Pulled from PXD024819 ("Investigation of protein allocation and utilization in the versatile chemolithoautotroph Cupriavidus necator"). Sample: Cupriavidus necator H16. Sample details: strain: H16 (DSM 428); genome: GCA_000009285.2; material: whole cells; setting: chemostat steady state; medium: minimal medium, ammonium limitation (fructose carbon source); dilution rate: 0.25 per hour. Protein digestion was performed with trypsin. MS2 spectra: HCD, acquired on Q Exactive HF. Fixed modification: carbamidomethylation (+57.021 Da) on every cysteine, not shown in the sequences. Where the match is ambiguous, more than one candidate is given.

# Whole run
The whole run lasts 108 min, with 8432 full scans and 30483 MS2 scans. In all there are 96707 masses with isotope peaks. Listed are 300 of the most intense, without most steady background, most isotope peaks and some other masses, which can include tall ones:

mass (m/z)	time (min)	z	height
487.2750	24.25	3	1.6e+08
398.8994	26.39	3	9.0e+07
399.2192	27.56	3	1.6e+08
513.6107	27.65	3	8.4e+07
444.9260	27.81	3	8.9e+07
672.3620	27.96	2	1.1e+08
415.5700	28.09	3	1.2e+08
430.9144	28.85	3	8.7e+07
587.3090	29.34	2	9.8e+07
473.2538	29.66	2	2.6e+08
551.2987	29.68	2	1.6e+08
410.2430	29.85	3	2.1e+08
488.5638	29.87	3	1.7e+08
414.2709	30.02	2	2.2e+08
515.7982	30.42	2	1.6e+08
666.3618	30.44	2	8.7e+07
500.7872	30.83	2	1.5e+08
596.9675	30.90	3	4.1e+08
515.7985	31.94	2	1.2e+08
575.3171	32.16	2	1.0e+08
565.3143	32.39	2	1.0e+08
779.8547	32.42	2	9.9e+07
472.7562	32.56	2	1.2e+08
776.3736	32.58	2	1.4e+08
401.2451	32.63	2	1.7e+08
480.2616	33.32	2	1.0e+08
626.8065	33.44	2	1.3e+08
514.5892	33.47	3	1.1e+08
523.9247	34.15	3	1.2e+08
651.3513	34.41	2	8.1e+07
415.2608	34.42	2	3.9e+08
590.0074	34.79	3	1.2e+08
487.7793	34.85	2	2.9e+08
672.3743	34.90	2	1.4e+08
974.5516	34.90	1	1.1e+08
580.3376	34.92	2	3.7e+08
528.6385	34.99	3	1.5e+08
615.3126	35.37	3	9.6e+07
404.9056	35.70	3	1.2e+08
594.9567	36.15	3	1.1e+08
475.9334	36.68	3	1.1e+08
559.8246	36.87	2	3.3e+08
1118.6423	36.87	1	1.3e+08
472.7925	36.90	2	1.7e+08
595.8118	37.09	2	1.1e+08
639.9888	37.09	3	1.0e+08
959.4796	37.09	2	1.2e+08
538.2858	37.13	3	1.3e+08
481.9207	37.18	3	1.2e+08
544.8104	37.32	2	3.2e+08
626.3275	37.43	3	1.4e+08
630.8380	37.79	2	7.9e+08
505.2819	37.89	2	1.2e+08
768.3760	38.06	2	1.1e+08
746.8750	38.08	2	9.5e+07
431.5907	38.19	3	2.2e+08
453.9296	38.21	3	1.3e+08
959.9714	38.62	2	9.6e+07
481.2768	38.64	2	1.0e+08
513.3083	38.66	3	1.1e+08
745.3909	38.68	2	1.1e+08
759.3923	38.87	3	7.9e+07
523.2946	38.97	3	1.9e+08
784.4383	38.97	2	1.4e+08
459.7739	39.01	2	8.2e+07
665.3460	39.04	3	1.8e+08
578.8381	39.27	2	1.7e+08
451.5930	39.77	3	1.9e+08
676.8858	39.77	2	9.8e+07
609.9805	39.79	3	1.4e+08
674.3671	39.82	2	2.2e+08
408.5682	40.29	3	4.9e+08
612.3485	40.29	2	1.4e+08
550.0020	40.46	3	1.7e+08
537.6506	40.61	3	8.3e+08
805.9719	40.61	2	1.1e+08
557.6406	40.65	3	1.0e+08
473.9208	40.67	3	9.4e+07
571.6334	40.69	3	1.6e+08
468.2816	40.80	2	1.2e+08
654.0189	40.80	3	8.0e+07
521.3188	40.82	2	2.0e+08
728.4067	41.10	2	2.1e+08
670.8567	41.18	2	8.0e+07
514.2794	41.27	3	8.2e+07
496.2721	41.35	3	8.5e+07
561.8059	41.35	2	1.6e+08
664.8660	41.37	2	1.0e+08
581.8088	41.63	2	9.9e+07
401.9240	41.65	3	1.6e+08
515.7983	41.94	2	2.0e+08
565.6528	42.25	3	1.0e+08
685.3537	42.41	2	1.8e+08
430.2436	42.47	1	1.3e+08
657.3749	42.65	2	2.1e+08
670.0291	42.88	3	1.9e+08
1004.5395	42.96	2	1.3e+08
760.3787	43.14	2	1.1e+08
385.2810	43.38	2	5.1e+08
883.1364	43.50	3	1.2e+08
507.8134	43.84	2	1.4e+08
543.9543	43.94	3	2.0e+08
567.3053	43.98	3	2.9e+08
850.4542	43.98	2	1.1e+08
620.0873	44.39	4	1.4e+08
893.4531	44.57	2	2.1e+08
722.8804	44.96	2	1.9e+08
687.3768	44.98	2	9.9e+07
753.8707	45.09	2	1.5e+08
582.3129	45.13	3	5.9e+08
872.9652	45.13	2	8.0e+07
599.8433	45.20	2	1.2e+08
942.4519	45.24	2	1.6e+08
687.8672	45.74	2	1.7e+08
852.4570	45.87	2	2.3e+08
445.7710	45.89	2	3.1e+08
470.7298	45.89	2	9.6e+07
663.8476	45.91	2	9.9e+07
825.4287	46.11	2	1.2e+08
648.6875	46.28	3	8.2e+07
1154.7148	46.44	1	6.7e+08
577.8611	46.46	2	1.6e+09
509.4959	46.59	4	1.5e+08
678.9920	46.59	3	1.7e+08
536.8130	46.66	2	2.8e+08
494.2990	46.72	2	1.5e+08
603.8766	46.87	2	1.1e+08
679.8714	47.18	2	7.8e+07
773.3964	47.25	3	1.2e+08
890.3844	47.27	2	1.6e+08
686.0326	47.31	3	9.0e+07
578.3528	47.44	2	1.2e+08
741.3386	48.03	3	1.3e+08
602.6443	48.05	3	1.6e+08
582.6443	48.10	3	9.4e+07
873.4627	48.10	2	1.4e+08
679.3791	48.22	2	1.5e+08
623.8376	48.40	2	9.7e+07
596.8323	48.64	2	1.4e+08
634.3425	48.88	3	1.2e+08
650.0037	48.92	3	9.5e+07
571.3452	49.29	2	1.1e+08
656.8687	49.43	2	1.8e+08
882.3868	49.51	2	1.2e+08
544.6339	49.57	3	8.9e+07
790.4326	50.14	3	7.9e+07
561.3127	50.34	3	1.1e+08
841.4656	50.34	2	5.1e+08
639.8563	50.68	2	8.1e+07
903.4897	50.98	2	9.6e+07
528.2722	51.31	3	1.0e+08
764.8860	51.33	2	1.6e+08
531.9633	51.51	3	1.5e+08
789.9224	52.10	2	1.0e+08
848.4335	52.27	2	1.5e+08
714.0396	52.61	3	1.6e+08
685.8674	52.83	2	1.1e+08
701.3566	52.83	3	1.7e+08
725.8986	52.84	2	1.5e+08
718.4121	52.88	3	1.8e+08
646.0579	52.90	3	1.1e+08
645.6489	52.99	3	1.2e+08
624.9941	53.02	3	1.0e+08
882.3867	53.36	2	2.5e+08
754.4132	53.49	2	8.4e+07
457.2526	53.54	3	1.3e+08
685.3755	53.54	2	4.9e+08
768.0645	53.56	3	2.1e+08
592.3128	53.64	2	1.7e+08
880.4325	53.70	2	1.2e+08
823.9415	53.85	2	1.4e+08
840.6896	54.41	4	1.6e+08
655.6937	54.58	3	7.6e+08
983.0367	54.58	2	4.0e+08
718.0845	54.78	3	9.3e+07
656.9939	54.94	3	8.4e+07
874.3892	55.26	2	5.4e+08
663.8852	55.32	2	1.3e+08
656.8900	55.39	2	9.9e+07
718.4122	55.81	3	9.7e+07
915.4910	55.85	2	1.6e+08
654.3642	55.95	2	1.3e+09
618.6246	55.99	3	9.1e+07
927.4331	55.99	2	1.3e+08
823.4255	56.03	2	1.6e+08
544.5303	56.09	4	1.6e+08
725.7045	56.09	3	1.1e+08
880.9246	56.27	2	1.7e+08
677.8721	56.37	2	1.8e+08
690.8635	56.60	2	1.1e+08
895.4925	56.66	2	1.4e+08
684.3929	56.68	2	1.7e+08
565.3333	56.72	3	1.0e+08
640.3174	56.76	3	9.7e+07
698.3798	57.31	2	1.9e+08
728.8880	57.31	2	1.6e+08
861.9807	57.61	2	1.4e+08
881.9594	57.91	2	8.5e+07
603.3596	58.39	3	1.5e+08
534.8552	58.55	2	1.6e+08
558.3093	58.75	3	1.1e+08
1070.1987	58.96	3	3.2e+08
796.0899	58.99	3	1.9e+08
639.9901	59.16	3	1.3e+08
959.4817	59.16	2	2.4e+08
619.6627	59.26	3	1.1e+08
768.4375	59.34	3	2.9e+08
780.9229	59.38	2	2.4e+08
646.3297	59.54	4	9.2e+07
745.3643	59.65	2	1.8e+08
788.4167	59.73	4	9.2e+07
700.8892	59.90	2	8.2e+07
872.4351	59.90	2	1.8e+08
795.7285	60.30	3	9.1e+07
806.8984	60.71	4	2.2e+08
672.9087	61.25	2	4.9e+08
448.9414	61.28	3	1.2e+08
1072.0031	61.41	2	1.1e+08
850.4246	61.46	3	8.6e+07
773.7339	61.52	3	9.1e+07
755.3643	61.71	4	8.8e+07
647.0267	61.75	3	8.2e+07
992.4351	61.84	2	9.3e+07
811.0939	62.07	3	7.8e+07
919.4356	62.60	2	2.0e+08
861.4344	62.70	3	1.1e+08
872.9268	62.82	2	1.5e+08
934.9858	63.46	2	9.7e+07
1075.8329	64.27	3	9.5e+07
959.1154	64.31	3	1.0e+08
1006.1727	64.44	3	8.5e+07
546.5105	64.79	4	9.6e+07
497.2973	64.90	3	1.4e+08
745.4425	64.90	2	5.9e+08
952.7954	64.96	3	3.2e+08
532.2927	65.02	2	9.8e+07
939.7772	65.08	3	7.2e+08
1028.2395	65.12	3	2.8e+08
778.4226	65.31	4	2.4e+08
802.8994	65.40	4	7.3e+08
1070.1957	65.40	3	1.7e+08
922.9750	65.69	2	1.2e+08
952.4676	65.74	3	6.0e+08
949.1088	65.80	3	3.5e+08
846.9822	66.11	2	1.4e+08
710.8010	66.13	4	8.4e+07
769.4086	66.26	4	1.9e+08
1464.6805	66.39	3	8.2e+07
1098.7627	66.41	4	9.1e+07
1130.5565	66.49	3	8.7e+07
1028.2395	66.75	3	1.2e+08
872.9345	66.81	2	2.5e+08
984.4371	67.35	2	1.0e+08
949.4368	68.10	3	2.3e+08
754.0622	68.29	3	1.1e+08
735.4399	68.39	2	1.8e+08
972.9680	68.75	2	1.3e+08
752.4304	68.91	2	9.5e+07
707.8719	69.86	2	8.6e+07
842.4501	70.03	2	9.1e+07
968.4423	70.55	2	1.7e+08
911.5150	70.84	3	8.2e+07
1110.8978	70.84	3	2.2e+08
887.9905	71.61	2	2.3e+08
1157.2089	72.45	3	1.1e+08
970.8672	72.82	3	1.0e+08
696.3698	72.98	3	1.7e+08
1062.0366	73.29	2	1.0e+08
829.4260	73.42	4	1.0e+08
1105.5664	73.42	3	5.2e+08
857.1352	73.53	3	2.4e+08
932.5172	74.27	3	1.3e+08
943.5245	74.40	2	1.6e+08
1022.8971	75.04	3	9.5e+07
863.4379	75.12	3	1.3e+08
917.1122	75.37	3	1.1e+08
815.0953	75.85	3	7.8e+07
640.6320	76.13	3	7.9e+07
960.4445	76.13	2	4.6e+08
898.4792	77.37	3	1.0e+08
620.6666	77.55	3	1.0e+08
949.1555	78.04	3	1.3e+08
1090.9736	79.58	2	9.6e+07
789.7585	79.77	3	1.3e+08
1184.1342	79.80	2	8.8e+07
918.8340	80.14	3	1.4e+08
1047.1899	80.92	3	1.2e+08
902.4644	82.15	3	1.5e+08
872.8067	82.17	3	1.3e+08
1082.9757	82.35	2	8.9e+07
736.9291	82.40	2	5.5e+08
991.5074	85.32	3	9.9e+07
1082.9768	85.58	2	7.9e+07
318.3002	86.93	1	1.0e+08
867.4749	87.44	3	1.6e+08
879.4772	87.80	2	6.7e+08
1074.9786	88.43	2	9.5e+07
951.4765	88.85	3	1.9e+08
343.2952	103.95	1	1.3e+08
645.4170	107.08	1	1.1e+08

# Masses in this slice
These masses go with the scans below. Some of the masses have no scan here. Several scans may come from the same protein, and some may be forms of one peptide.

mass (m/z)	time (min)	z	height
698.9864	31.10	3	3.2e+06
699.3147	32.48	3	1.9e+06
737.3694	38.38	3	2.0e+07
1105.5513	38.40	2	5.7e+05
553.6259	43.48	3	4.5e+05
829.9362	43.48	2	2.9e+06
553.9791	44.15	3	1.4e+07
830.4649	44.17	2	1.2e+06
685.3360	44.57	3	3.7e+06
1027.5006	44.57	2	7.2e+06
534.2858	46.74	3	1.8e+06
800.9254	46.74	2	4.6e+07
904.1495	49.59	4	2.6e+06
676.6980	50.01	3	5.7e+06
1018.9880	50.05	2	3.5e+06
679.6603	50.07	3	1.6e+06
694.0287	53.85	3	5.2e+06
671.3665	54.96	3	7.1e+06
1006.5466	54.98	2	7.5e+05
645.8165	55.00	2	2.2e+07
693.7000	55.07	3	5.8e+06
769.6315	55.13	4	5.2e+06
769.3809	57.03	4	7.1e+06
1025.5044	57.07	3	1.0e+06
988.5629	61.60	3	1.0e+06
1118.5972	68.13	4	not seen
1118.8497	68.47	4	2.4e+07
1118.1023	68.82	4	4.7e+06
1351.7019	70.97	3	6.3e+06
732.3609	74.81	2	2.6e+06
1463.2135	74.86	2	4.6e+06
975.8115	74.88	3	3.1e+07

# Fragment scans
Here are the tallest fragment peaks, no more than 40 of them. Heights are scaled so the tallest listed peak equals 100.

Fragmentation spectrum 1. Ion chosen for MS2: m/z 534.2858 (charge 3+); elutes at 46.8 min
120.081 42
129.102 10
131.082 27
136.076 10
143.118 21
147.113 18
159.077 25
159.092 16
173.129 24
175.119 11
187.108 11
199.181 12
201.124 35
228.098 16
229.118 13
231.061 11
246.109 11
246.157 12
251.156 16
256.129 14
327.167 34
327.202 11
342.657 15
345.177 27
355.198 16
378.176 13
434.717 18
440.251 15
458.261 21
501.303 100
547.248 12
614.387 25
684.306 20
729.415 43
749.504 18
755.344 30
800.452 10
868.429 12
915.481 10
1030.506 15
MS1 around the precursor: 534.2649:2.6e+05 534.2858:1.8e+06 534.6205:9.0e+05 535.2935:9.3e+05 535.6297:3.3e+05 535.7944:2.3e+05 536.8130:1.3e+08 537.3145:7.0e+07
Possible sequences:
* SASVILDDADLPSAVK	confident
Peak assignments: y1-H2O = 129.102, a2 = 131.082, y1 = 147.113, b2 = 159.077, SV internal = 187.108, LD-CO internal = 201.124, b3-H2O = 228.098, LD internal = 229.118, DD internal = 231.061, b3 = 246.109, y5++ = 251.156, PSA internal = 256.129, b4-H2O = 327.167, b4 = 345.177, PSAV internal = 355.198, b5-H2O = 440.251, b5 = 458.261, y5 = 501.303, y6 = 614.387, y7 = 729.415, y8 = 800.452, y9 = 915.481, y10 = 1030.506

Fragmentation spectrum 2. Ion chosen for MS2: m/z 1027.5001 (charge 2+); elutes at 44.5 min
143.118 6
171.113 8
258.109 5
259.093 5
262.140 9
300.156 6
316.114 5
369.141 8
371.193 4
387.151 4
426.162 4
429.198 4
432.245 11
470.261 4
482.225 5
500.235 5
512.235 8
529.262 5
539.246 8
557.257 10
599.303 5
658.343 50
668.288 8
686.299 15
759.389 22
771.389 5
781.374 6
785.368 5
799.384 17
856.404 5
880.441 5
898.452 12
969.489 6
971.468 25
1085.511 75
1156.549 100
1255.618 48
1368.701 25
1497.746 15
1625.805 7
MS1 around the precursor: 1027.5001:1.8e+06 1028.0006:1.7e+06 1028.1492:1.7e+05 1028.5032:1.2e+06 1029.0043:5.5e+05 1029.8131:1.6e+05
Possible sequences:
* GLEEGAELVAGGPDTPEGLDK	confident
Peak assignments: a2 = 143.118, b2 = 171.113, EGA internal = 258.109, EE internal = 259.093, y2 = 262.140, b3 = 300.156, EEG internal = 316.114, GAEL internal = 371.193, EEGA internal = 387.151, b4 = 429.198, y4 = 432.245, PEGLD internal = 512.235, a6 = 529.262, b6-H2O = 539.246, b6 = 557.257, y6 = 658.343, b7-H2O = 668.288, b7 = 686.299, y7 = 759.389, a8 = 771.389, b8-H2O = 781.374, b8 = 799.384, y8-H2O = 856.404, b9-H2O = 880.441, b9 = 898.452, b10 = 969.489, y9 = 971.468, y11 = 1085.511, y12 = 1156.549, y13 = 1255.618, y14 = 1368.701, y15 = 1497.746, y17 = 1625.805

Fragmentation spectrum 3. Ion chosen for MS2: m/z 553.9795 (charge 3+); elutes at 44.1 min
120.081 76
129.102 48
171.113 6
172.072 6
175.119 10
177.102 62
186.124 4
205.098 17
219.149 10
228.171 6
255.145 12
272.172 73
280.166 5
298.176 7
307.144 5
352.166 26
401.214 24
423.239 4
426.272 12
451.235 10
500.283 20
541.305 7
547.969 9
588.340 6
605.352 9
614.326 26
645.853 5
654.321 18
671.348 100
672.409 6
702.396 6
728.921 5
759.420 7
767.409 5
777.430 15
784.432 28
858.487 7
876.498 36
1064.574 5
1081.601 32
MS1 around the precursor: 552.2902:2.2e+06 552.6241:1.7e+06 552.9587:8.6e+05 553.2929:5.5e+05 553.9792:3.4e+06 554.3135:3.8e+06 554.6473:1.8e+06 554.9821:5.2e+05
Possible sequences:
* GFFVKPTVLGNVEPR	confident
Peak assignments: imm F = 120.081, LG internal = 171.113, GN internal = 172.072, y1 = 175.119, a2 = 177.102, b2 = 205.098, VK internal = 228.171, y2-NH3 = 255.145, y2 = 272.172, PTV-H2O internal = 280.166, PTV internal = 298.176, b3 = 352.166, y3 = 401.214, a4 = 423.239, VKPT internal = 426.272, b4 = 451.235, y4 = 500.283, y10++ = 541.305, y11++ = 605.352, y5 = 614.326, y6-NH3 = 654.321, y6 = 671.348, b7-H2O = 759.420, y7-NH3 = 767.409, b7 = 777.430, y7 = 784.432, b8-H2O = 858.487, b8 = 876.498, y10-NH3 = 1064.574, y10 = 1081.601

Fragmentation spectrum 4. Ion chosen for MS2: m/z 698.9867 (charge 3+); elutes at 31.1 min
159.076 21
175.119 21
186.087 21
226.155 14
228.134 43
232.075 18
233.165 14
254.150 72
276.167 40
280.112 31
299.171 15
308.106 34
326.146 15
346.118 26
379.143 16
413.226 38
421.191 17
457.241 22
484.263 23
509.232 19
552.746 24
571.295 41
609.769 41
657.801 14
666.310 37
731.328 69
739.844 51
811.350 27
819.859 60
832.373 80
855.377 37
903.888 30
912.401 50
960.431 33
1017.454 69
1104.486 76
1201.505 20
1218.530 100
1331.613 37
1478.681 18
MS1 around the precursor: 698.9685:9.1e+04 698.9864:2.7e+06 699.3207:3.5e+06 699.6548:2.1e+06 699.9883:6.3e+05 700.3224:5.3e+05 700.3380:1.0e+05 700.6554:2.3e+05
Possible sequences:
* GTINACFLNSGQTCSAHTR	confident
Peak assignments: b2 = 159.076, y1 = 175.119, NA internal = 186.087, IN internal = 228.134, AC internal = 232.075, b3-H2O = 254.150, y2 = 276.167, CF-CO internal = 280.112, INA internal = 299.171, CF internal = 308.106, NAC internal = 346.118, ACF internal = 379.143, y3 = 413.226, CFL internal = 421.191, b5 = 457.241, y4 = 484.263, y9++ = 509.232, y10++ = 552.746, y5 = 571.295, y11++ = 609.769, y12-NH3++ = 657.801, y12++ = 666.310, y6 = 731.328, y13++ = 739.844, y14-NH3++ = 811.350, y14++ = 819.859, y7 = 832.373, y15++ = 855.377, y16-NH3++ = 903.888, y16++ = 912.401, y8 = 960.431, y9 = 1017.454, y10 = 1104.486, y11-NH3 = 1201.505, y11 = 1218.530, y12 = 1331.613, y13 = 1478.681

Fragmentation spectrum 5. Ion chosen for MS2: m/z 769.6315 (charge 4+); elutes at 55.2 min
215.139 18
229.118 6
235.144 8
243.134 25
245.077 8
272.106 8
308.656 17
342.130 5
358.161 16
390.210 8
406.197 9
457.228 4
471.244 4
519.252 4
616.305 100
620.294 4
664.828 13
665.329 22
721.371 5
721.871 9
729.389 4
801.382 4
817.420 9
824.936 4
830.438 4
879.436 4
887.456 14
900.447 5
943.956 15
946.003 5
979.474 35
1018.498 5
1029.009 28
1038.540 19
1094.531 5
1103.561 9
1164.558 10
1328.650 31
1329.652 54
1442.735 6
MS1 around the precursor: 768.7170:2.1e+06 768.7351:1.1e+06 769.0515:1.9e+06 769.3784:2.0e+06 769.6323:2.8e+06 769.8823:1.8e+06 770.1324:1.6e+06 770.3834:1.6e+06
Possible sequences:
* WVAPHGN(+0.98)GTIDVIHSATEAVMGTIPEGSAR picked at isotope +1	fairly confident
Peak assignments: TI internal = 215.139, ID internal = 229.118, y6++ = 308.656, y4 = 390.210, y5 = 519.252, y6 = 616.305, y7 = 729.389, y8 = 830.438, b17++ = 879.436, y9 = 887.456, b18++ = 943.956, b19++ = 979.474, y10 = 1018.498, b20++ = 1029.009, b21++ = 1094.531, b23-H2O++ = 1164.558

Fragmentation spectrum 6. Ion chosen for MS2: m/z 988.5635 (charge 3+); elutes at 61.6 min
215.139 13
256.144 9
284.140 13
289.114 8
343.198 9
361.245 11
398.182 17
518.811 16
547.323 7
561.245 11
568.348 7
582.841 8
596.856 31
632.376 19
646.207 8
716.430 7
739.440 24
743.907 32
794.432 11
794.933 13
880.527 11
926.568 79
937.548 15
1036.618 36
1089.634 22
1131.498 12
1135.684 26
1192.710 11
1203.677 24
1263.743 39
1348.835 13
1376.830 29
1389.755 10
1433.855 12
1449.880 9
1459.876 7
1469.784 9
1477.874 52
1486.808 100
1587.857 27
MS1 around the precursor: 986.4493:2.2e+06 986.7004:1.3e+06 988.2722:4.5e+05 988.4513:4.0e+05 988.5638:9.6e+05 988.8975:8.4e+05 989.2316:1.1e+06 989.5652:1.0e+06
Possible sequences:
* SLVVREPVGVVGAITPWNYPLNQITLK	confident
Peak assignments: IT internal = 215.139, PW-CO internal = 256.144, PW internal = 284.140, QIT internal = 343.198, y3 = 361.245, PWN internal = 398.182, b10++ = 518.811, PWNY internal = 561.245, b11++ = 568.348, b12++ = 596.856, b13++ = 632.376, y6 = 716.430, b15++ = 739.440, y12++ = 743.907, y13++ = 794.432, y13++ isotope = 794.933, b8 = 880.527, y8 = 926.568, b9 = 937.548, b10 = 1036.618, y9 = 1089.634, b11 = 1135.684, b12 = 1192.710, y10 = 1203.677, b13 = 1263.743, a14 = 1348.835, b14 = 1376.830, y11 = 1389.755, a15 = 1449.880, b15-H2O = 1459.876, y12-NH3 = 1469.784, b15 = 1477.874, y12 = 1486.808, y13 = 1587.857

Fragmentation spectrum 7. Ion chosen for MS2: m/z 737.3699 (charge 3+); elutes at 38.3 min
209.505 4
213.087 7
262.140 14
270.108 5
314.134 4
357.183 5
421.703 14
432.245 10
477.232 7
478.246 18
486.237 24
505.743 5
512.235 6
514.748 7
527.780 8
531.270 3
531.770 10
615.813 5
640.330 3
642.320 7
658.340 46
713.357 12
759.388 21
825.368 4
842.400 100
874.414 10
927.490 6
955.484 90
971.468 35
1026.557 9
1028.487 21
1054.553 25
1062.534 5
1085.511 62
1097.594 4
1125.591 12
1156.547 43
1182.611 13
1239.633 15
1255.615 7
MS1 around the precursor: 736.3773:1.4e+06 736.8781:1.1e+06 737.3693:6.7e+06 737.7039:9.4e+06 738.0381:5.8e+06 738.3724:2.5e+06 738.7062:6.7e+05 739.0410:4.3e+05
Compared with scan 2, the neutral mass is about 156.10 Da heavier. The peaks in common include that scan's y2, y4, y6, y7, y9, y11, y12 and y13. Moved by the same mass: scan 2's b6 to 713.357 (b7 here), b7 to 842.400 (b8 here), b8 to 955.484 (b9 here), b9 to 1054.553 (b10 here), b10 to 1125.591 (b11 here).
Possible sequences:
* RGLEEGAELVAGGPDTPEGLDK	confident
Peak assignments: PD internal = 213.087, y2 = 262.140, GPD internal = 270.108, PDT internal = 314.134, b7++ = 357.183, b8++ = 421.703, y4 = 432.245, y9-H2O++ = 477.232, b9++ = 478.246, y9++ = 486.237, y10-H2O++ = 505.743, PEGLD internal = 512.235, y10++ = 514.748, b10++ = 527.780, y6-H2O = 640.330, b6 = 642.320, y6 = 658.340, b7 = 713.357, y7 = 759.388, b8-NH3 = 825.368, b8 = 842.400, y8 = 874.414, a9 = 927.490, b9 = 955.484, y9 = 971.468, a10 = 1026.557, y10 = 1028.487, b10 = 1054.553, y11 = 1085.511, a11 = 1097.594, b11 = 1125.591, y12 = 1156.547, b12 = 1182.611, b13 = 1239.633, y13 = 1255.615

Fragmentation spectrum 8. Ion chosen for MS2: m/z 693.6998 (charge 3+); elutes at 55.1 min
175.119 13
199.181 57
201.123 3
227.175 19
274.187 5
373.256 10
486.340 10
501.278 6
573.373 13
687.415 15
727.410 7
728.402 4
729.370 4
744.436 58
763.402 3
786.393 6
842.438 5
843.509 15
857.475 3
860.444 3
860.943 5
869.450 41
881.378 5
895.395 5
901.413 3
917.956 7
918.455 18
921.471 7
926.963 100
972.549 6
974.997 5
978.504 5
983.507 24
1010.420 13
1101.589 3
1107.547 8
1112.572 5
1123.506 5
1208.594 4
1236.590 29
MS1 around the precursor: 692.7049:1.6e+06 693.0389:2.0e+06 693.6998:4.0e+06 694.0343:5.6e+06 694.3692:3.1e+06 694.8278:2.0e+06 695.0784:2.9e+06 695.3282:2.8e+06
Possible sequences:
* LLDGFRFEEEVGNSLVVR	confident
Peak assignments: y1 = 175.119, a2 = 199.181, SL internal = 201.123, b2 = 227.175, y2 = 274.187, y3 = 373.256, y4 = 486.340, y5 = 573.373, y6 = 687.415, y7-NH3 = 727.410, y7 = 744.436, y8 = 843.509, y15-H2O++ = 860.444, y15-NH3++ = 860.943, y15++ = 869.450, y16-H2O++ = 917.956, y16-NH3++ = 918.455, y16++ = 926.963, y9 = 972.549, y17-NH3++ = 974.997, b8 = 978.504, y17++ = 983.507, y10 = 1101.589, b9 = 1107.547, a10 = 1208.594, b10 = 1236.590

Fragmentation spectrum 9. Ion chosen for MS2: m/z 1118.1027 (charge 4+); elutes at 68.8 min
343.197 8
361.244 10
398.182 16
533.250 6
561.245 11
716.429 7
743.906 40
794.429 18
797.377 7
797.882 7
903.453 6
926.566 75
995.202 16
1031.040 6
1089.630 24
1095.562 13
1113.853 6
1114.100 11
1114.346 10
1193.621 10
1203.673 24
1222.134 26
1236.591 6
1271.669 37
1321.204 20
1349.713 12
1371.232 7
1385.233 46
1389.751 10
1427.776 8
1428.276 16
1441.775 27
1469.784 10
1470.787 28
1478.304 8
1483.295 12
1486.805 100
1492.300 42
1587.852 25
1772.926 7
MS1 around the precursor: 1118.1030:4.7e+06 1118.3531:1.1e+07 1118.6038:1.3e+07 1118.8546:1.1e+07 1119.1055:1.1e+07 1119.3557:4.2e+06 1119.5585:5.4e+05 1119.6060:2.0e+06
Compared with scan 6, the neutral mass is about 1505.71 Da heavier. Recurring here: that scan's y8, y9, y10, y11, y12, y12++, y13 and y13++. Moved by the same mass, divided by the ion's charge: scan 6's b10++ to 1271.669 (b23++ here), b11++ to 1321.204 (b24++ here), b12++ to 1349.713 (b25++ here), b13++ to 1385.233 (b26++ here), b15++ to 1492.300 (b28++ here).
Possible sequences:
* LLDGFRFEEEVGNSLVVREPVGVVGAITPWNYPLNQITLK	fairly confident
Peak assignments: QIT internal = 343.197, y3 = 361.244, PWN internal = 398.182, PWNY internal = 561.245, y6 = 716.429, y12++ = 743.906, y13++ = 794.429, b14++ = 797.377, b14++ isotope = 797.882, b16++ = 903.453, y8 = 926.566, b28+++ = 995.202, b18++ = 1031.040, y9 = 1089.630, b19++ = 1095.562, parent-NH3++++ = 1113.853, parent-NH3++++ isotope = 1114.100, parent-NH3++++ 2nd isotope = 1114.346, b21++ = 1193.621, y10 = 1203.673, b22++ = 1222.134, b10 = 1236.591, b23++ = 1271.669, b24++ = 1321.204, b25++ = 1349.713, b26++ = 1385.233, y11 = 1389.751, b27++ = 1441.775, y12-NH3 = 1469.784, b28-H2O++ = 1483.295, y12 = 1486.805, b28++ = 1492.300, y13 = 1587.852

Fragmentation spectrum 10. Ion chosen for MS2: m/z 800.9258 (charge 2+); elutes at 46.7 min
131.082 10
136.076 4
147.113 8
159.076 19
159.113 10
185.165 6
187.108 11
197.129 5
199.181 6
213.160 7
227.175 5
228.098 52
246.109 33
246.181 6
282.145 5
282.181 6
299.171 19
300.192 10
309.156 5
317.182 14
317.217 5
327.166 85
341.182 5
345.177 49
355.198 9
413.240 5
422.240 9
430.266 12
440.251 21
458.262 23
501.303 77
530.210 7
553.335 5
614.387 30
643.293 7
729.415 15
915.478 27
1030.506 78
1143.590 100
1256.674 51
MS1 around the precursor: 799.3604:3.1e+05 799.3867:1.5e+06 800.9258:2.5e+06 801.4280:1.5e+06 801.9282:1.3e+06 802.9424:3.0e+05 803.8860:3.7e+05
Same neutral mass as scan 1, at another charge and at about the same time. The peaks in common include scan 1's b4, b5, y1, y5, y6, y7, y9 and y10.
Possible sequences:
* SASVILDDADLPSAVK	confident
Peak assignments: a2 = 131.082, y1 = 147.113, b2 = 159.076, SV-CO internal = 159.113, VI-CO internal = 185.165, SV internal = 187.108, IL-CO internal = 199.181, VI internal = 213.160, IL internal = 227.175, b3-H2O = 228.098, b3 = 246.109, y2 = 246.181, y3-NH3 = 300.192, a4 = 317.182, y3 = 317.217, b4-H2O = 327.166, b4 = 345.177, PSAV internal = 355.198, a5 = 430.266, b5-H2O = 440.251, b5 = 458.262, y5 = 501.303, b6-H2O = 553.335, y6 = 614.387, y7 = 729.415, y9 = 915.478, y10 = 1030.506, y11 = 1143.590, y12 = 1256.674

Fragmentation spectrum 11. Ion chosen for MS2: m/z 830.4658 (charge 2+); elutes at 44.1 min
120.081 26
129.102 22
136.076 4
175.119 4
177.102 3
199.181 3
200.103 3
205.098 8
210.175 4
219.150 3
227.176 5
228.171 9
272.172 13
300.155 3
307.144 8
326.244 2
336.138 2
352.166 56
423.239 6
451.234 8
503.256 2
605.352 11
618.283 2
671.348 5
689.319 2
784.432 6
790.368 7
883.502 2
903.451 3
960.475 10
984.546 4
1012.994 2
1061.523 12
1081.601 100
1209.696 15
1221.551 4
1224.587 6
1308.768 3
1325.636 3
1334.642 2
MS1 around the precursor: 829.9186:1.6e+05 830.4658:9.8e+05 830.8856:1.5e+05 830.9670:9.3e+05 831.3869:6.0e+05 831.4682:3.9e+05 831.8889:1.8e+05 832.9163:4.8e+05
The same neutral mass as scan 3, at another charge and at about the same time. Recurring here: scan 3's b3, b4, y1, y2, y6, y7, y10 and y11++.
Possible sequences:
* GFFVKPTVLGNVEPR	confident
Peak assignments: imm F = 120.081, y1 = 175.119, a2 = 177.102, b2 = 205.098, VK internal = 228.171, y2 = 272.172, b3 = 352.166, a4 = 423.239, b4 = 451.234, y11++ = 605.352, y6 = 671.348, y7 = 784.432, y8 = 883.502, y9 = 984.546, y10 = 1081.601, y11 = 1209.696, y12 = 1308.768

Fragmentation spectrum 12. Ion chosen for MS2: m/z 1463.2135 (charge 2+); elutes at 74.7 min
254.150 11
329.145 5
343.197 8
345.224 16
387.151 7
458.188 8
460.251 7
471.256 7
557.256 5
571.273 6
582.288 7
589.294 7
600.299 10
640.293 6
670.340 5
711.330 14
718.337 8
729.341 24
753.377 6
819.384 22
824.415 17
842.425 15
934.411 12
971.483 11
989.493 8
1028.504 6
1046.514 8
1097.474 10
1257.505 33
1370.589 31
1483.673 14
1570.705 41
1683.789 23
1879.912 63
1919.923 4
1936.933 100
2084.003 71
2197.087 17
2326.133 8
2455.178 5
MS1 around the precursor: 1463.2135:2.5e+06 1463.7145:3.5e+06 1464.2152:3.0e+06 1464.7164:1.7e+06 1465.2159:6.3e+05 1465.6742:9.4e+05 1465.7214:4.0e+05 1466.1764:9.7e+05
Possible sequences:
* ATVAQEEIFGPVLSIICYDTEEDAVR	confident
Peak assignments: b3-H2O = 254.150, AQE internal = 329.145, b4 = 343.197, y3 = 345.224, QEE internal = 387.151, AQEE internal = 458.188, y4 = 460.251, b5 = 471.256, b6-H2O = 582.288, y5 = 589.294, b6 = 600.299, b7-H2O = 711.330, y6 = 718.337, b7 = 729.341, y7 = 819.384, b8-H2O = 824.415, b8 = 842.425, y8 = 934.411, b9-H2O = 971.483, b9 = 989.493, b10-H2O = 1028.504, b10 = 1046.514, y9 = 1097.474, y10 = 1257.505, y11 = 1370.589, y12 = 1483.673, y13 = 1570.705, y14 = 1683.789, y16 = 1879.912, y17 = 1936.933, y18 = 2084.003, y19 = 2197.087, y20 = 2326.133, y21 = 2455.178

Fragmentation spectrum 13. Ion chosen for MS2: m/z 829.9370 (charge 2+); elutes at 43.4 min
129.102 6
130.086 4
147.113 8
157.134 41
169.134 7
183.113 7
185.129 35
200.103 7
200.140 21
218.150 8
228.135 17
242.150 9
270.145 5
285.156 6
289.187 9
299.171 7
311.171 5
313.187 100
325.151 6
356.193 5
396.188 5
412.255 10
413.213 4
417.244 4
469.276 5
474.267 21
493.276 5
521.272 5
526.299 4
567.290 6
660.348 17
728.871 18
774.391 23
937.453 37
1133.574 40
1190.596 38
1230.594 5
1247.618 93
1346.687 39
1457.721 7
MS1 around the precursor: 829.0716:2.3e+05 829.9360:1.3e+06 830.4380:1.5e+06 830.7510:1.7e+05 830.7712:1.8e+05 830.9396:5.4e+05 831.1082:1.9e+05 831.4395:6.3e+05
Possible sequences:
* AIQVGGPVYNWGQAAK	confident
Peak assignments: y1-H2O = 129.102, y1-NH3 = 130.086, y1 = 147.113, a2 = 157.134, b2 = 185.129, QA internal = 200.103, y2-H2O = 200.140, y2 = 218.150, QV internal = 228.135, IQ internal = 242.150, QVG internal = 285.156, y3 = 289.187, VGGP internal = 311.171, b3 = 313.187, b4 = 412.255, y4 = 417.244, b5 = 469.276, y5 = 474.267, b6 = 526.299, y10++ = 567.290, y6 = 660.348, y7 = 774.391, y8 = 937.453, y10 = 1133.574, y11 = 1190.596, y12-NH3 = 1230.594, y12 = 1247.618, y13 = 1346.687, y14-NH3 = 1457.721

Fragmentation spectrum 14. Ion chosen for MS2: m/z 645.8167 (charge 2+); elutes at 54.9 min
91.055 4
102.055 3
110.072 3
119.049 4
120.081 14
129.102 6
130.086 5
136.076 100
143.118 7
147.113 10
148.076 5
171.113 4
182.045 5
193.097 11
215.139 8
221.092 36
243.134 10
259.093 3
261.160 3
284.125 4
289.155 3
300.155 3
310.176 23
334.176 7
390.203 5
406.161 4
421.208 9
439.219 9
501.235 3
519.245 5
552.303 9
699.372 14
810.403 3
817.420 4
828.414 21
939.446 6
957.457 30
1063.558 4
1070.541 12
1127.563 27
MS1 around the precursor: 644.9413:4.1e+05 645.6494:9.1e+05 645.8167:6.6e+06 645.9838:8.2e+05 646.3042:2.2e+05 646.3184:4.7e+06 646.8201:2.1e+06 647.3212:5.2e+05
Possible sequences:
* YGLEEFLEYK	confident
Peak assignments: imm E = 102.055, imm F = 120.081, y1-H2O = 129.102, y1-NH3 = 130.086, imm Y = 136.076, GL-CO internal = 143.118, y1 = 147.113, GL internal = 171.113, a2 = 193.097, LE-CO internal = 215.139, b2 = 221.092, LE internal = 243.134, EE internal = 259.093, FL internal = 261.160, GLE internal = 300.155, y2 = 310.176, b3 = 334.176, EFL internal = 390.203, EEF internal = 406.161, y3-H2O = 421.208, y3 = 439.219, LEEF internal = 519.245, y4 = 552.303, y5 = 699.372, y6-H2O = 810.403, y6 = 828.414, y7-H2O = 939.446, y7 = 957.457, y8 = 1070.541, y9 = 1127.563

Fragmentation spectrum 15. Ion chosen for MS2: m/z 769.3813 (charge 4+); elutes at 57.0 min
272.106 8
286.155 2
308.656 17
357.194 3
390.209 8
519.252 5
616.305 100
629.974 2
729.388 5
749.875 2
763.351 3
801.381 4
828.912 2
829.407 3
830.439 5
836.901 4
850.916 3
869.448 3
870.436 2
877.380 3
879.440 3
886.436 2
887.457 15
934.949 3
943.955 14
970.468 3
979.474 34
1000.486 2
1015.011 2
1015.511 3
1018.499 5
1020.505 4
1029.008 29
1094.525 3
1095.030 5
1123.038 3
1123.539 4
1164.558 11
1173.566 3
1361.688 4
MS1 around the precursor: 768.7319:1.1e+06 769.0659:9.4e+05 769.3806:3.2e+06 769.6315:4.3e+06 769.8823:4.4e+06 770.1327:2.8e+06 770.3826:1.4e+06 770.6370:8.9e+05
Possible sequences:
* WVAPHGN(+0.98)GTIDVIHSATEAVMGTIPEGSAR	fairly confident
Peak assignments: b2 = 286.155, y6++ = 308.656, b3 = 357.194, y4 = 390.209, y5 = 519.252, y6 = 616.305, y7 = 729.388, b14++ = 749.875, b7 = 763.351, b16++ = 828.912, b16++ isotope = 829.407, y8 = 830.439, y9-H2O = 869.448, y9-NH3 = 870.436, b17++ = 879.440, y9 = 887.457, b18-H2O++ = 934.949, b18++ = 943.955, b19-H2O++ = 970.468, b19++ = 979.474, y10-H2O = 1000.486, y10 = 1018.499, b20++ = 1029.008, b21++ = 1094.525, b21++ isotope = 1095.030, b22++ = 1123.038, b22++ isotope = 1123.539, b23-H2O++ = 1164.558, b23++ = 1173.566, b13 = 1361.688

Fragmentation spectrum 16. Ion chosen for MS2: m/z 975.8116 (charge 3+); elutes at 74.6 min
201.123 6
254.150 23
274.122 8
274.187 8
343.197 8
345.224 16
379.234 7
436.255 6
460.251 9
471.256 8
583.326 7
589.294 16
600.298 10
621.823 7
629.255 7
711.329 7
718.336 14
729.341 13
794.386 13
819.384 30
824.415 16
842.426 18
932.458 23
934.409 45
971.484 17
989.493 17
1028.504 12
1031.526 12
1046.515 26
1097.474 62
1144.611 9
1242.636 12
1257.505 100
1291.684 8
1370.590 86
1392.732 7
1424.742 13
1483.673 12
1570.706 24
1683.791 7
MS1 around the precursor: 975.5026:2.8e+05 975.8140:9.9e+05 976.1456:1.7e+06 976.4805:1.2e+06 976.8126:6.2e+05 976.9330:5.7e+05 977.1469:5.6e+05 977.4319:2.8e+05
Same neutral mass as scan 12, in a different charge state and at about the same time. Recurring here: that scan's y7, y8, y9, y10, y11, y12, y13 and y14.
Possible sequences:
* ATVAQEEIFGPVLSIICYDTEEDAVR	confident
Peak assignments: TV internal = 201.123, b3-H2O = 254.150, IC internal = 274.122, y2 = 274.187, b4 = 343.197, y3 = 345.224, y4 = 460.251, b5 = 471.256, y5 = 589.294, b6 = 600.298, y10++ = 629.255, b7-H2O = 711.329, y6 = 718.336, b7 = 729.341, y7 = 819.384, b8-H2O = 824.415, b8 = 842.426, y8 = 934.409, b9-H2O = 971.484, b9 = 989.493, b10-H2O = 1028.504, b10 = 1046.515, y9 = 1097.474, b12 = 1242.636, y10 = 1257.505, y11 = 1370.590, b14-H2O = 1424.742, y12 = 1483.673, y13 = 1570.706, y14 = 1683.791

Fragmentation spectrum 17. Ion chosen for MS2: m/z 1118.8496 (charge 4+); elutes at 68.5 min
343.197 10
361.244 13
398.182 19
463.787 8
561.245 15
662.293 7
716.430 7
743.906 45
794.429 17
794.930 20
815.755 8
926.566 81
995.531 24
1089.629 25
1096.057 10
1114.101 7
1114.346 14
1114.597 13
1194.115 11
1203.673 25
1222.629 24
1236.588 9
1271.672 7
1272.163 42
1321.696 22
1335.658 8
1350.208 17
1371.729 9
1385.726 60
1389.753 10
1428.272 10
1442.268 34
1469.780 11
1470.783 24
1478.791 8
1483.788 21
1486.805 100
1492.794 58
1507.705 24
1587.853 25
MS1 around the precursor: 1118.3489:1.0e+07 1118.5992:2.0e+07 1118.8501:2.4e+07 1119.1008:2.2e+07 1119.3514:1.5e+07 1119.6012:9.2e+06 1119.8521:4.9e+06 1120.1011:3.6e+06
Possible sequences:
* LLDGFRFEEEVGN(+0.98)SLVVREPVGVVGAITPWNYPLNQITLK picked at isotope +2	fairly confident
Peak assignments: QIT internal = 343.197, y3 = 361.244, PWN internal = 398.182, y8++ = 463.787, PWNY internal = 561.245, y6 = 716.430, y12++ = 743.906, y13++ = 794.429, y13++ isotope = 794.930, y8 = 926.566, b28+++ = 995.531, y9 = 1089.629, b19++ = 1096.057, parent-NH3++++ = 1114.101, parent-NH3++++ isotope = 1114.346, parent-NH3++++ 2nd isotope = 1114.597, b21++ = 1194.115, y10 = 1203.673, b22++ = 1222.629, b10 = 1236.588, b23++ = 1272.163, b24++ = 1321.696, b11 = 1335.658, b25++ = 1350.208, b26++ = 1385.726, y11 = 1389.753, b27++ = 1442.268, y12-NH3 = 1469.780, y12-NH3 isotope = 1470.783, b28-H2O++ = 1483.788, y12 = 1486.805, b28++ = 1492.794, b13 = 1507.705, y13 = 1587.853

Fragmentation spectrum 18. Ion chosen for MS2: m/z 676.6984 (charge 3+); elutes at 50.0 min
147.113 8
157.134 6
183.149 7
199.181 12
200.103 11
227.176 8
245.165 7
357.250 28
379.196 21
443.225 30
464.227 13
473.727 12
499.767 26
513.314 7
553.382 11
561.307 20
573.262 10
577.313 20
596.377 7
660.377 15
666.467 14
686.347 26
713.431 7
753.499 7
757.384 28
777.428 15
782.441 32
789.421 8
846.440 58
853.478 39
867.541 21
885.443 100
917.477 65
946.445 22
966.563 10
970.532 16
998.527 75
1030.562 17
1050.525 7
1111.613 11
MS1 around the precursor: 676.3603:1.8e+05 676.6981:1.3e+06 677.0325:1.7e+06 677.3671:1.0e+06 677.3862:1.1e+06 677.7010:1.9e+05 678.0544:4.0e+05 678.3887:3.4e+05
Possible sequences:
* ARSEELAQLIAGEVGM(+15.99)PIK	confident
Peak assignments: y1 = 147.113, LI-CO internal = 199.181, AQ internal = 200.103, LI internal = 227.176, y3 = 357.250, b7++ = 379.196, b8++ = 443.225, b9++ = 499.767, y5 = 561.307, b5 = 573.262, y6-CH4SO = 596.377, y6 = 660.377, b6 = 686.347, b7 = 757.384, y8-CH4SO = 782.441, y7 = 789.421, y8 = 846.440, y9-CH4SO = 853.478, b8 = 885.443, y9 = 917.477, y10-CH4SO = 966.563, a9 = 970.532, b9 = 998.527, y10 = 1030.562, b10 = 1111.613

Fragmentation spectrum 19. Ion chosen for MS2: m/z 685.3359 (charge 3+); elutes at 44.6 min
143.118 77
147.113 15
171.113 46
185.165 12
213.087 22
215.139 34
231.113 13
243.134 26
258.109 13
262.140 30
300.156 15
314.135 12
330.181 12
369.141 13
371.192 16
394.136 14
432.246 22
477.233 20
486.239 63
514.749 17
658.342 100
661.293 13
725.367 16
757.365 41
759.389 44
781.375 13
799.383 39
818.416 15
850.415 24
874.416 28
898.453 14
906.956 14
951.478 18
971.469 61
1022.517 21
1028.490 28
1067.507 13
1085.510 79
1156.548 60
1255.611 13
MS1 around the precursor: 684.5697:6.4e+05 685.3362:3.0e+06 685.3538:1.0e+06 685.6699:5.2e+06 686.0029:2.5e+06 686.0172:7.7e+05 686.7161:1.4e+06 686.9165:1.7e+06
Same neutral mass as scan 2, in a different charge state and at about the same time. Shared peaks include scan 2's y2, y4, y6, y7, y9, y11, y12 and y13.
Possible sequences:
* GLEEGAELVAGGPDTPEGLDK	confident
Peak assignments: a2 = 143.118, y1 = 147.113, b2 = 171.113, PD internal = 213.087, LE-CO internal = 215.139, LE internal = 243.134, EGA internal = 258.109, y2 = 262.140, b3 = 300.156, PDT internal = 314.135, y7-H2O++ = 371.192, y4 = 432.246, y9-H2O++ = 477.233, y9++ = 486.239, y10++ = 514.749, y6 = 658.342, y7 = 759.389, b8-H2O = 781.375, b8 = 799.383, y8 = 874.416, b9 = 898.453, b10-H2O = 951.478, y9 = 971.469, y10 = 1028.490, y11-H2O = 1067.507, y11 = 1085.510, y12 = 1156.548, y13 = 1255.611

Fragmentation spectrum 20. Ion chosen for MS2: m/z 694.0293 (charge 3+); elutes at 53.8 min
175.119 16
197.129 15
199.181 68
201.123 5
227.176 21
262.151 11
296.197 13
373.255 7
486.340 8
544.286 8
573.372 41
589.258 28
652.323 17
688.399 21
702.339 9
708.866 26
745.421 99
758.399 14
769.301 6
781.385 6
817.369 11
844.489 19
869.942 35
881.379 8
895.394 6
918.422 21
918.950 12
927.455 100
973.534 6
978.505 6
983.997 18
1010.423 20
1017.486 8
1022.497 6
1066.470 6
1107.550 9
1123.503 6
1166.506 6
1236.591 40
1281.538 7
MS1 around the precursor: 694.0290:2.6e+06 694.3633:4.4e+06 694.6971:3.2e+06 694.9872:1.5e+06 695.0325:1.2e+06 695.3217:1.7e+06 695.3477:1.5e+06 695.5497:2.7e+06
Against scan 8, this peptide measures about 0.99 Da heavier. Recurring here: that scan's b2, b8, b9, b10, y1, y3, y4 and y5. Moved by the same mass, divided by the ion's charge: that scan's y6 to 688.399, y7 to 745.421, y8 to 844.489, y9 to 973.534, y15++ to 869.942.
Possible sequences:
* LLDGFRFEEEVGN(+0.98)SLVVR	confident
Peak assignments: y1 = 175.119, a2 = 199.181, SL internal = 201.123, b2 = 227.176, y3 = 373.255, y4 = 486.340, y5 = 573.372, y6 = 688.399, y7 = 745.421, y8 = 844.489, y15++ = 869.942, y16-NH3++ = 918.950, y16++ = 927.455, y9 = 973.534, b8 = 978.505, y17++ = 983.997, b9 = 1107.550, b10 = 1236.591

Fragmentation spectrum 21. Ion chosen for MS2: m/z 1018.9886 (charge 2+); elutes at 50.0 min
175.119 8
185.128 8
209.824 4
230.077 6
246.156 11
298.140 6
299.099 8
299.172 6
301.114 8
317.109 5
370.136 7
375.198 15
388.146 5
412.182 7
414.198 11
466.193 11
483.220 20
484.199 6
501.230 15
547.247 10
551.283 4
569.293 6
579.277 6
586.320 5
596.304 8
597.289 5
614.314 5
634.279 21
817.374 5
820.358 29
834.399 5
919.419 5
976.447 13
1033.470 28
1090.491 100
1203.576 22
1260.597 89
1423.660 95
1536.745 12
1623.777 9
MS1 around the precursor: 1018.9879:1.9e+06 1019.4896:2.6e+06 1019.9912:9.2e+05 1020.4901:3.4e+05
Possible sequences:
* IANDSIYGLGGGVWSGDEAR	confident
Peak assignments: y1 = 175.119, b2 = 185.128, ND internal = 230.077, y2 = 246.156, NDS-H2O internal = 299.099, b3 = 299.172, AND internal = 301.114, NDS internal = 317.109, y3 = 375.198, ANDS internal = 388.146, b4 = 414.198, b5-H2O = 483.220, b5-NH3 = 484.199, b5 = 501.230, y5 = 547.247, a6 = 586.320, b6-H2O = 596.304, b6-NH3 = 597.289, b6 = 614.314, y6 = 634.279, b8-NH3 = 817.374, y7 = 820.358, b8 = 834.399, y8 = 919.419, y9 = 976.447, y10 = 1033.470, y11 = 1090.491, y12 = 1203.576, y13 = 1260.597, y14 = 1423.660, y15 = 1536.745, y16 = 1623.777

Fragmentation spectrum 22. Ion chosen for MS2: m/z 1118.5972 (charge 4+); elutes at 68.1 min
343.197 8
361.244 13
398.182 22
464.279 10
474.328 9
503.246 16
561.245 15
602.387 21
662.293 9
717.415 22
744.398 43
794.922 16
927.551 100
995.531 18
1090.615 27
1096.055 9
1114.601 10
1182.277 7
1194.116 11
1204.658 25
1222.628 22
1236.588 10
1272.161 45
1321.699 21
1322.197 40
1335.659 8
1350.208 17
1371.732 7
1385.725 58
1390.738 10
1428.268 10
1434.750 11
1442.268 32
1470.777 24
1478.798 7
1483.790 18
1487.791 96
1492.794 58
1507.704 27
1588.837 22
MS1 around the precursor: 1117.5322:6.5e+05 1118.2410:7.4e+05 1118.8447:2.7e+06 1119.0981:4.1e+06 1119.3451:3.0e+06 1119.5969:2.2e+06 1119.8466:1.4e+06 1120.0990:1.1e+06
Possible sequences:
* LLDGFRFEEEVGN(+0.98)SLVVREPVGVVGAITPWNYPLN(+0.98)QITLK	fairly confident
Peak assignments: QIT internal = 343.197, y3 = 361.244, PWN internal = 398.182, y8++ = 464.279, y4 = 474.328, PWNY internal = 561.245, y5 = 602.387, y6 = 717.415, y12++ = 744.398, y13++ = 794.922, y8 = 927.551, b28+++ = 995.531, y9 = 1090.615, b19++ = 1096.055, b32+++ = 1182.277, b21++ = 1194.116, y10 = 1204.658, b22++ = 1222.628, b10 = 1236.588, b23++ = 1272.161, b24++ = 1321.699, b24++ isotope = 1322.197, b11 = 1335.659, b25++ = 1350.208, b26++ = 1385.725, y11 = 1390.738, b27++ = 1442.268, b28-H2O++ = 1483.790, y12 = 1487.791, b28++ = 1492.794, b13 = 1507.704, y13 = 1588.837

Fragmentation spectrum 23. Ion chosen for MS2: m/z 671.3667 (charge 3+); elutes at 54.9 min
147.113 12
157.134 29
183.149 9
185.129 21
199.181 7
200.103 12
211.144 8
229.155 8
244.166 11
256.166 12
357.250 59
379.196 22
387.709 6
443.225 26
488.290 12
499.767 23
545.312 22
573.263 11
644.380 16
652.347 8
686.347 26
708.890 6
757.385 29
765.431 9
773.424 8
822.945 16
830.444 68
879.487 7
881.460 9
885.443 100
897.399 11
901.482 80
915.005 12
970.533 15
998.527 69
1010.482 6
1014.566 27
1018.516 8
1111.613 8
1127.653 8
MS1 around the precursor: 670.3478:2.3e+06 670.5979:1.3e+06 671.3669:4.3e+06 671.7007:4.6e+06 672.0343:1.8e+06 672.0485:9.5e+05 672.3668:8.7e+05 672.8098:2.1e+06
Compared with scan 18, the neutral mass is about 16.00 Da lighter. The peaks in common include that scan's b7++, b8, b8++, b9, b9++, b10, y1 and y3. Moved by the same mass: that scan's y5 to 545.312, y6 to 644.380, y7 to 773.424, y8 to 830.444, y9 to 901.482.
Possible sequences:
* ARSEELAQLIAGEVGMPIK	confident
Peak assignments: y1 = 147.113, LA-CO internal = 157.134, PI-CO internal = 183.149, LA internal = 185.129, AQ internal = 200.103, PI internal = 211.144, y3 = 357.250, b7++ = 379.196, b8++ = 443.225, y4 = 488.290, b9++ = 499.767, y5 = 545.312, b5 = 573.263, y6 = 644.380, b6 = 686.347, b7 = 757.385, y7 = 773.424, y8 = 830.444, b8 = 885.443, y9 = 901.482, a9 = 970.533, b9 = 998.527, y10 = 1014.566, b10 = 1111.613, y11 = 1127.653

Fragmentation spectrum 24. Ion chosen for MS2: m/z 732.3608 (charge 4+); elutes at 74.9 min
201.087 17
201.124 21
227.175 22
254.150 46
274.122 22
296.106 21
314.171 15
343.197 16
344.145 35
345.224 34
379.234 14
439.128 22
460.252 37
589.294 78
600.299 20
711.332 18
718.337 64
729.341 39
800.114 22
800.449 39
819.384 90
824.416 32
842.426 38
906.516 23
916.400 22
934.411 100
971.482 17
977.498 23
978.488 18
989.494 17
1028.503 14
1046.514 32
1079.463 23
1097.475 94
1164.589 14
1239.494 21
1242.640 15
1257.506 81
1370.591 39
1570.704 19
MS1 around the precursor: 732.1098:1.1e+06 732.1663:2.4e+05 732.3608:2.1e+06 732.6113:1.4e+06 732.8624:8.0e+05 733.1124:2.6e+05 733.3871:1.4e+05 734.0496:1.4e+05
Possible sequences:
* ATVAQEEIFGPVLSIICYDTEEDAVR picked at isotope +1	confident
Peak assignments: TV internal = 201.124, II internal = 227.175, b3-H2O = 254.150, IC internal = 274.122, b4 = 343.197, y3 = 345.224, CYD internal = 439.128, y4 = 460.252, y5 = 589.294, b6 = 600.299, b7-H2O = 711.332, y6 = 718.337, b7 = 729.341, y7 = 819.384, b8-H2O = 824.416, b8 = 842.426, y8-H2O = 916.400, y8 = 934.411, b9-H2O = 971.482, b9 = 989.494, b10-H2O = 1028.503, b10 = 1046.514, y9-H2O = 1079.463, y9 = 1097.475, y10-H2O = 1239.494, b12 = 1242.640, y10 = 1257.506, y11 = 1370.591, y13 = 1570.704

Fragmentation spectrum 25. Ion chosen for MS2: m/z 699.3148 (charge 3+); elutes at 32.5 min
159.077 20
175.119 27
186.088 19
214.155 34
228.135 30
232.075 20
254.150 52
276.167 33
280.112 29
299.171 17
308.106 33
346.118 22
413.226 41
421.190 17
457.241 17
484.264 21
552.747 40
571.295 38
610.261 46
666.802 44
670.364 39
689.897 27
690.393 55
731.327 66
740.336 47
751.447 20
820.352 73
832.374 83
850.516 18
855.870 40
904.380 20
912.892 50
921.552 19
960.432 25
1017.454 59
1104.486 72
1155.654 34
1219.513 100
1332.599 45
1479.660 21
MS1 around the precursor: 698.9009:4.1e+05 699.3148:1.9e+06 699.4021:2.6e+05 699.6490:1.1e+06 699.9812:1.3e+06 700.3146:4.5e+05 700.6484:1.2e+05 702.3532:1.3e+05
Against scan 4, the neutral mass is about 0.98 Da heavier. Recurring here: that scan's y4, y5, y6, y7, y8, y9, y10 and y10++. Shifted by that mass, divided by the ion's charge: that scan's y11 to 1219.513, y11++ to 610.261, y12 to 1332.599, y12++ to 666.802, y13 to 1479.660.
Possible sequences:
* GTINACFLN(+0.98)SGQTCSAHTR	confident
Peak assignments: b2 = 159.077, y1 = 175.119, NA internal = 186.088, IN internal = 228.135, AC internal = 232.075, b3-H2O = 254.150, y2 = 276.167, CF-CO internal = 280.112, INA internal = 299.171, CF internal = 308.106, NAC internal = 346.118, y3 = 413.226, CFL internal = 421.190, b5 = 457.241, y4 = 484.264, y10++ = 552.747, y5 = 571.295, y11++ = 610.261, y12++ = 666.802, y6 = 731.327, y13++ = 740.336, y14++ = 820.352, y7 = 832.374, y15++ = 855.870, y16-NH3++ = 904.380, y16++ = 912.892, y8 = 960.432, y9 = 1017.454, y10 = 1104.486, y11 = 1219.513, y12 = 1332.599, y13 = 1479.660

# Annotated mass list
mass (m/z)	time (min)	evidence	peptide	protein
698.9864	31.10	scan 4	GTINACFLNSGQTCSAHTR	Aldehyde dehydrogenase family protein (Q0KAF1)
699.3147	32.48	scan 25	GTINACFLN(+0.98)SGQTCSAHTR	Aldehyde dehydrogenase family protein (Q0KAF1)
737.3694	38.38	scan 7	RGLEEGAELVAGGPDTPEGLDK	Aldehyde dehydrogenase family protein (Q0KAF1)
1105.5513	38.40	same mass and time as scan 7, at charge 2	RGLEEGAELVAGGPDTPEGLDK	Aldehyde dehydrogenase family protein (Q0KAF1)
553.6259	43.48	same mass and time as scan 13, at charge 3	AIQVGGPVYNWGQAAK	Aldehyde dehydrogenase family protein (Q0KAF1)
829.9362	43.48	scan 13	AIQVGGPVYNWGQAAK	Aldehyde dehydrogenase family protein (Q0KAF1)
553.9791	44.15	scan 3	GFFVKPTVLGNVEPR	Aldehyde dehydrogenase family protein (Q0KAF1)
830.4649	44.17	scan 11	GFFVKPTVLGNVEPR	Aldehyde dehydrogenase family protein (Q0KAF1)
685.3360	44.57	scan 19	GLEEGAELVAGGPDTPEGLDK	Aldehyde dehydrogenase family protein (Q0KAF1)
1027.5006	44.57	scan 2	GLEEGAELVAGGPDTPEGLDK	Aldehyde dehydrogenase family protein (Q0KAF1)
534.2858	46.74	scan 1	SASVILDDADLPSAVK	Aldehyde dehydrogenase family protein (Q0KAF1)
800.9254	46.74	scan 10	SASVILDDADLPSAVK	Aldehyde dehydrogenase family protein (Q0KAF1)
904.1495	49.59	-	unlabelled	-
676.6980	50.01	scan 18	ARSEELAQLIAGEVGM(+15.99)PIK	Aldehyde dehydrogenase family protein (Q0KAF1)
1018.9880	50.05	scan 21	IANDSIYGLGGGVWSGDEAR	Aldehyde dehydrogenase family protein (Q0KAF1)
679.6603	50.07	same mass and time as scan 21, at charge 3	IANDSIYGLGGGVWSGDEAR	Aldehyde dehydrogenase family protein (Q0KAF1)
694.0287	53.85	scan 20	LLDGFRFEEEVGN(+0.98)SLVVR	Aldehyde dehydrogenase family protein (Q0KAF1)
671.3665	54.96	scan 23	ARSEELAQLIAGEVGMPIK	Aldehyde dehydrogenase family protein (Q0KAF1)
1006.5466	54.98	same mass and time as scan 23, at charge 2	ARSEELAQLIAGEVGMPIK	Aldehyde dehydrogenase family protein (Q0KAF1)
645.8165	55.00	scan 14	YGLEEFLEYK	Aldehyde dehydrogenase family protein (Q0KAF1)
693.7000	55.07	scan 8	LLDGFRFEEEVGNSLVVR	Aldehyde dehydrogenase family protein (Q0KAF1)
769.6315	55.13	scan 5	WVAPHGN(+0.98)GTIDVIHSATEAVMGTIPEGSAR picked at isotope +1	Aldehyde dehydrogenase family protein (Q0KAF1)
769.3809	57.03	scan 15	WVAPHGN(+0.98)GTIDVIHSATEAVMGTIPEGSAR	Aldehyde dehydrogenase family protein (Q0KAF1)
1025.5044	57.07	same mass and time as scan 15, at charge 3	WVAPHGN(+0.98)GTIDVIHSATEAVMGTIPEGSAR	Aldehyde dehydrogenase family protein (Q0KAF1)
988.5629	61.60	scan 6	SLVVREPVGVVGAITPWNYPLNQITLK	Aldehyde dehydrogenase family protein (Q0KAF1)
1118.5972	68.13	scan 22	LLDGFRFEEEVGN(+0.98)SLVVREPVGVVGAITPWNYPLN(+0.98)QITLK	Aldehyde dehydrogenase family protein (Q0KAF1)
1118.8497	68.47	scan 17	LLDGFRFEEEVGN(+0.98)SLVVREPVGVVGAITPWNYPLNQITLK picked at isotope +2	Aldehyde dehydrogenase family protein (Q0KAF1)
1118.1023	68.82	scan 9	LLDGFRFEEEVGNSLVVREPVGVVGAITPWNYPLNQITLK	Aldehyde dehydrogenase family protein (Q0KAF1)
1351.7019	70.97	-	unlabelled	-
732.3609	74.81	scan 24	ATVAQEEIFGPVLSIICYDTEEDAVR picked at isotope +1	Aldehyde dehydrogenase family protein (Q0KAF1)
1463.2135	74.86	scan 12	ATVAQEEIFGPVLSIICYDTEEDAVR	Aldehyde dehydrogenase family protein (Q0KAF1)
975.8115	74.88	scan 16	ATVAQEEIFGPVLSIICYDTEEDAVR	Aldehyde dehydrogenase family protein (Q0KAF1)

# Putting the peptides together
- Scans 1, 2, 3, 4, 5, 6, 7, 8, 9, 10, 11, 12, 13, 14, 15, 16, 17, 18, 19, 20, 21, 22, 23, 24 and 25: 14 peptides of Aldehyde dehydrogenase family protein (H16_A1919, Q0KAF1). These scans cover residues 13-42, 79-97, 101-156, 250-284, 336-418 and 459-468 of its 477 residues.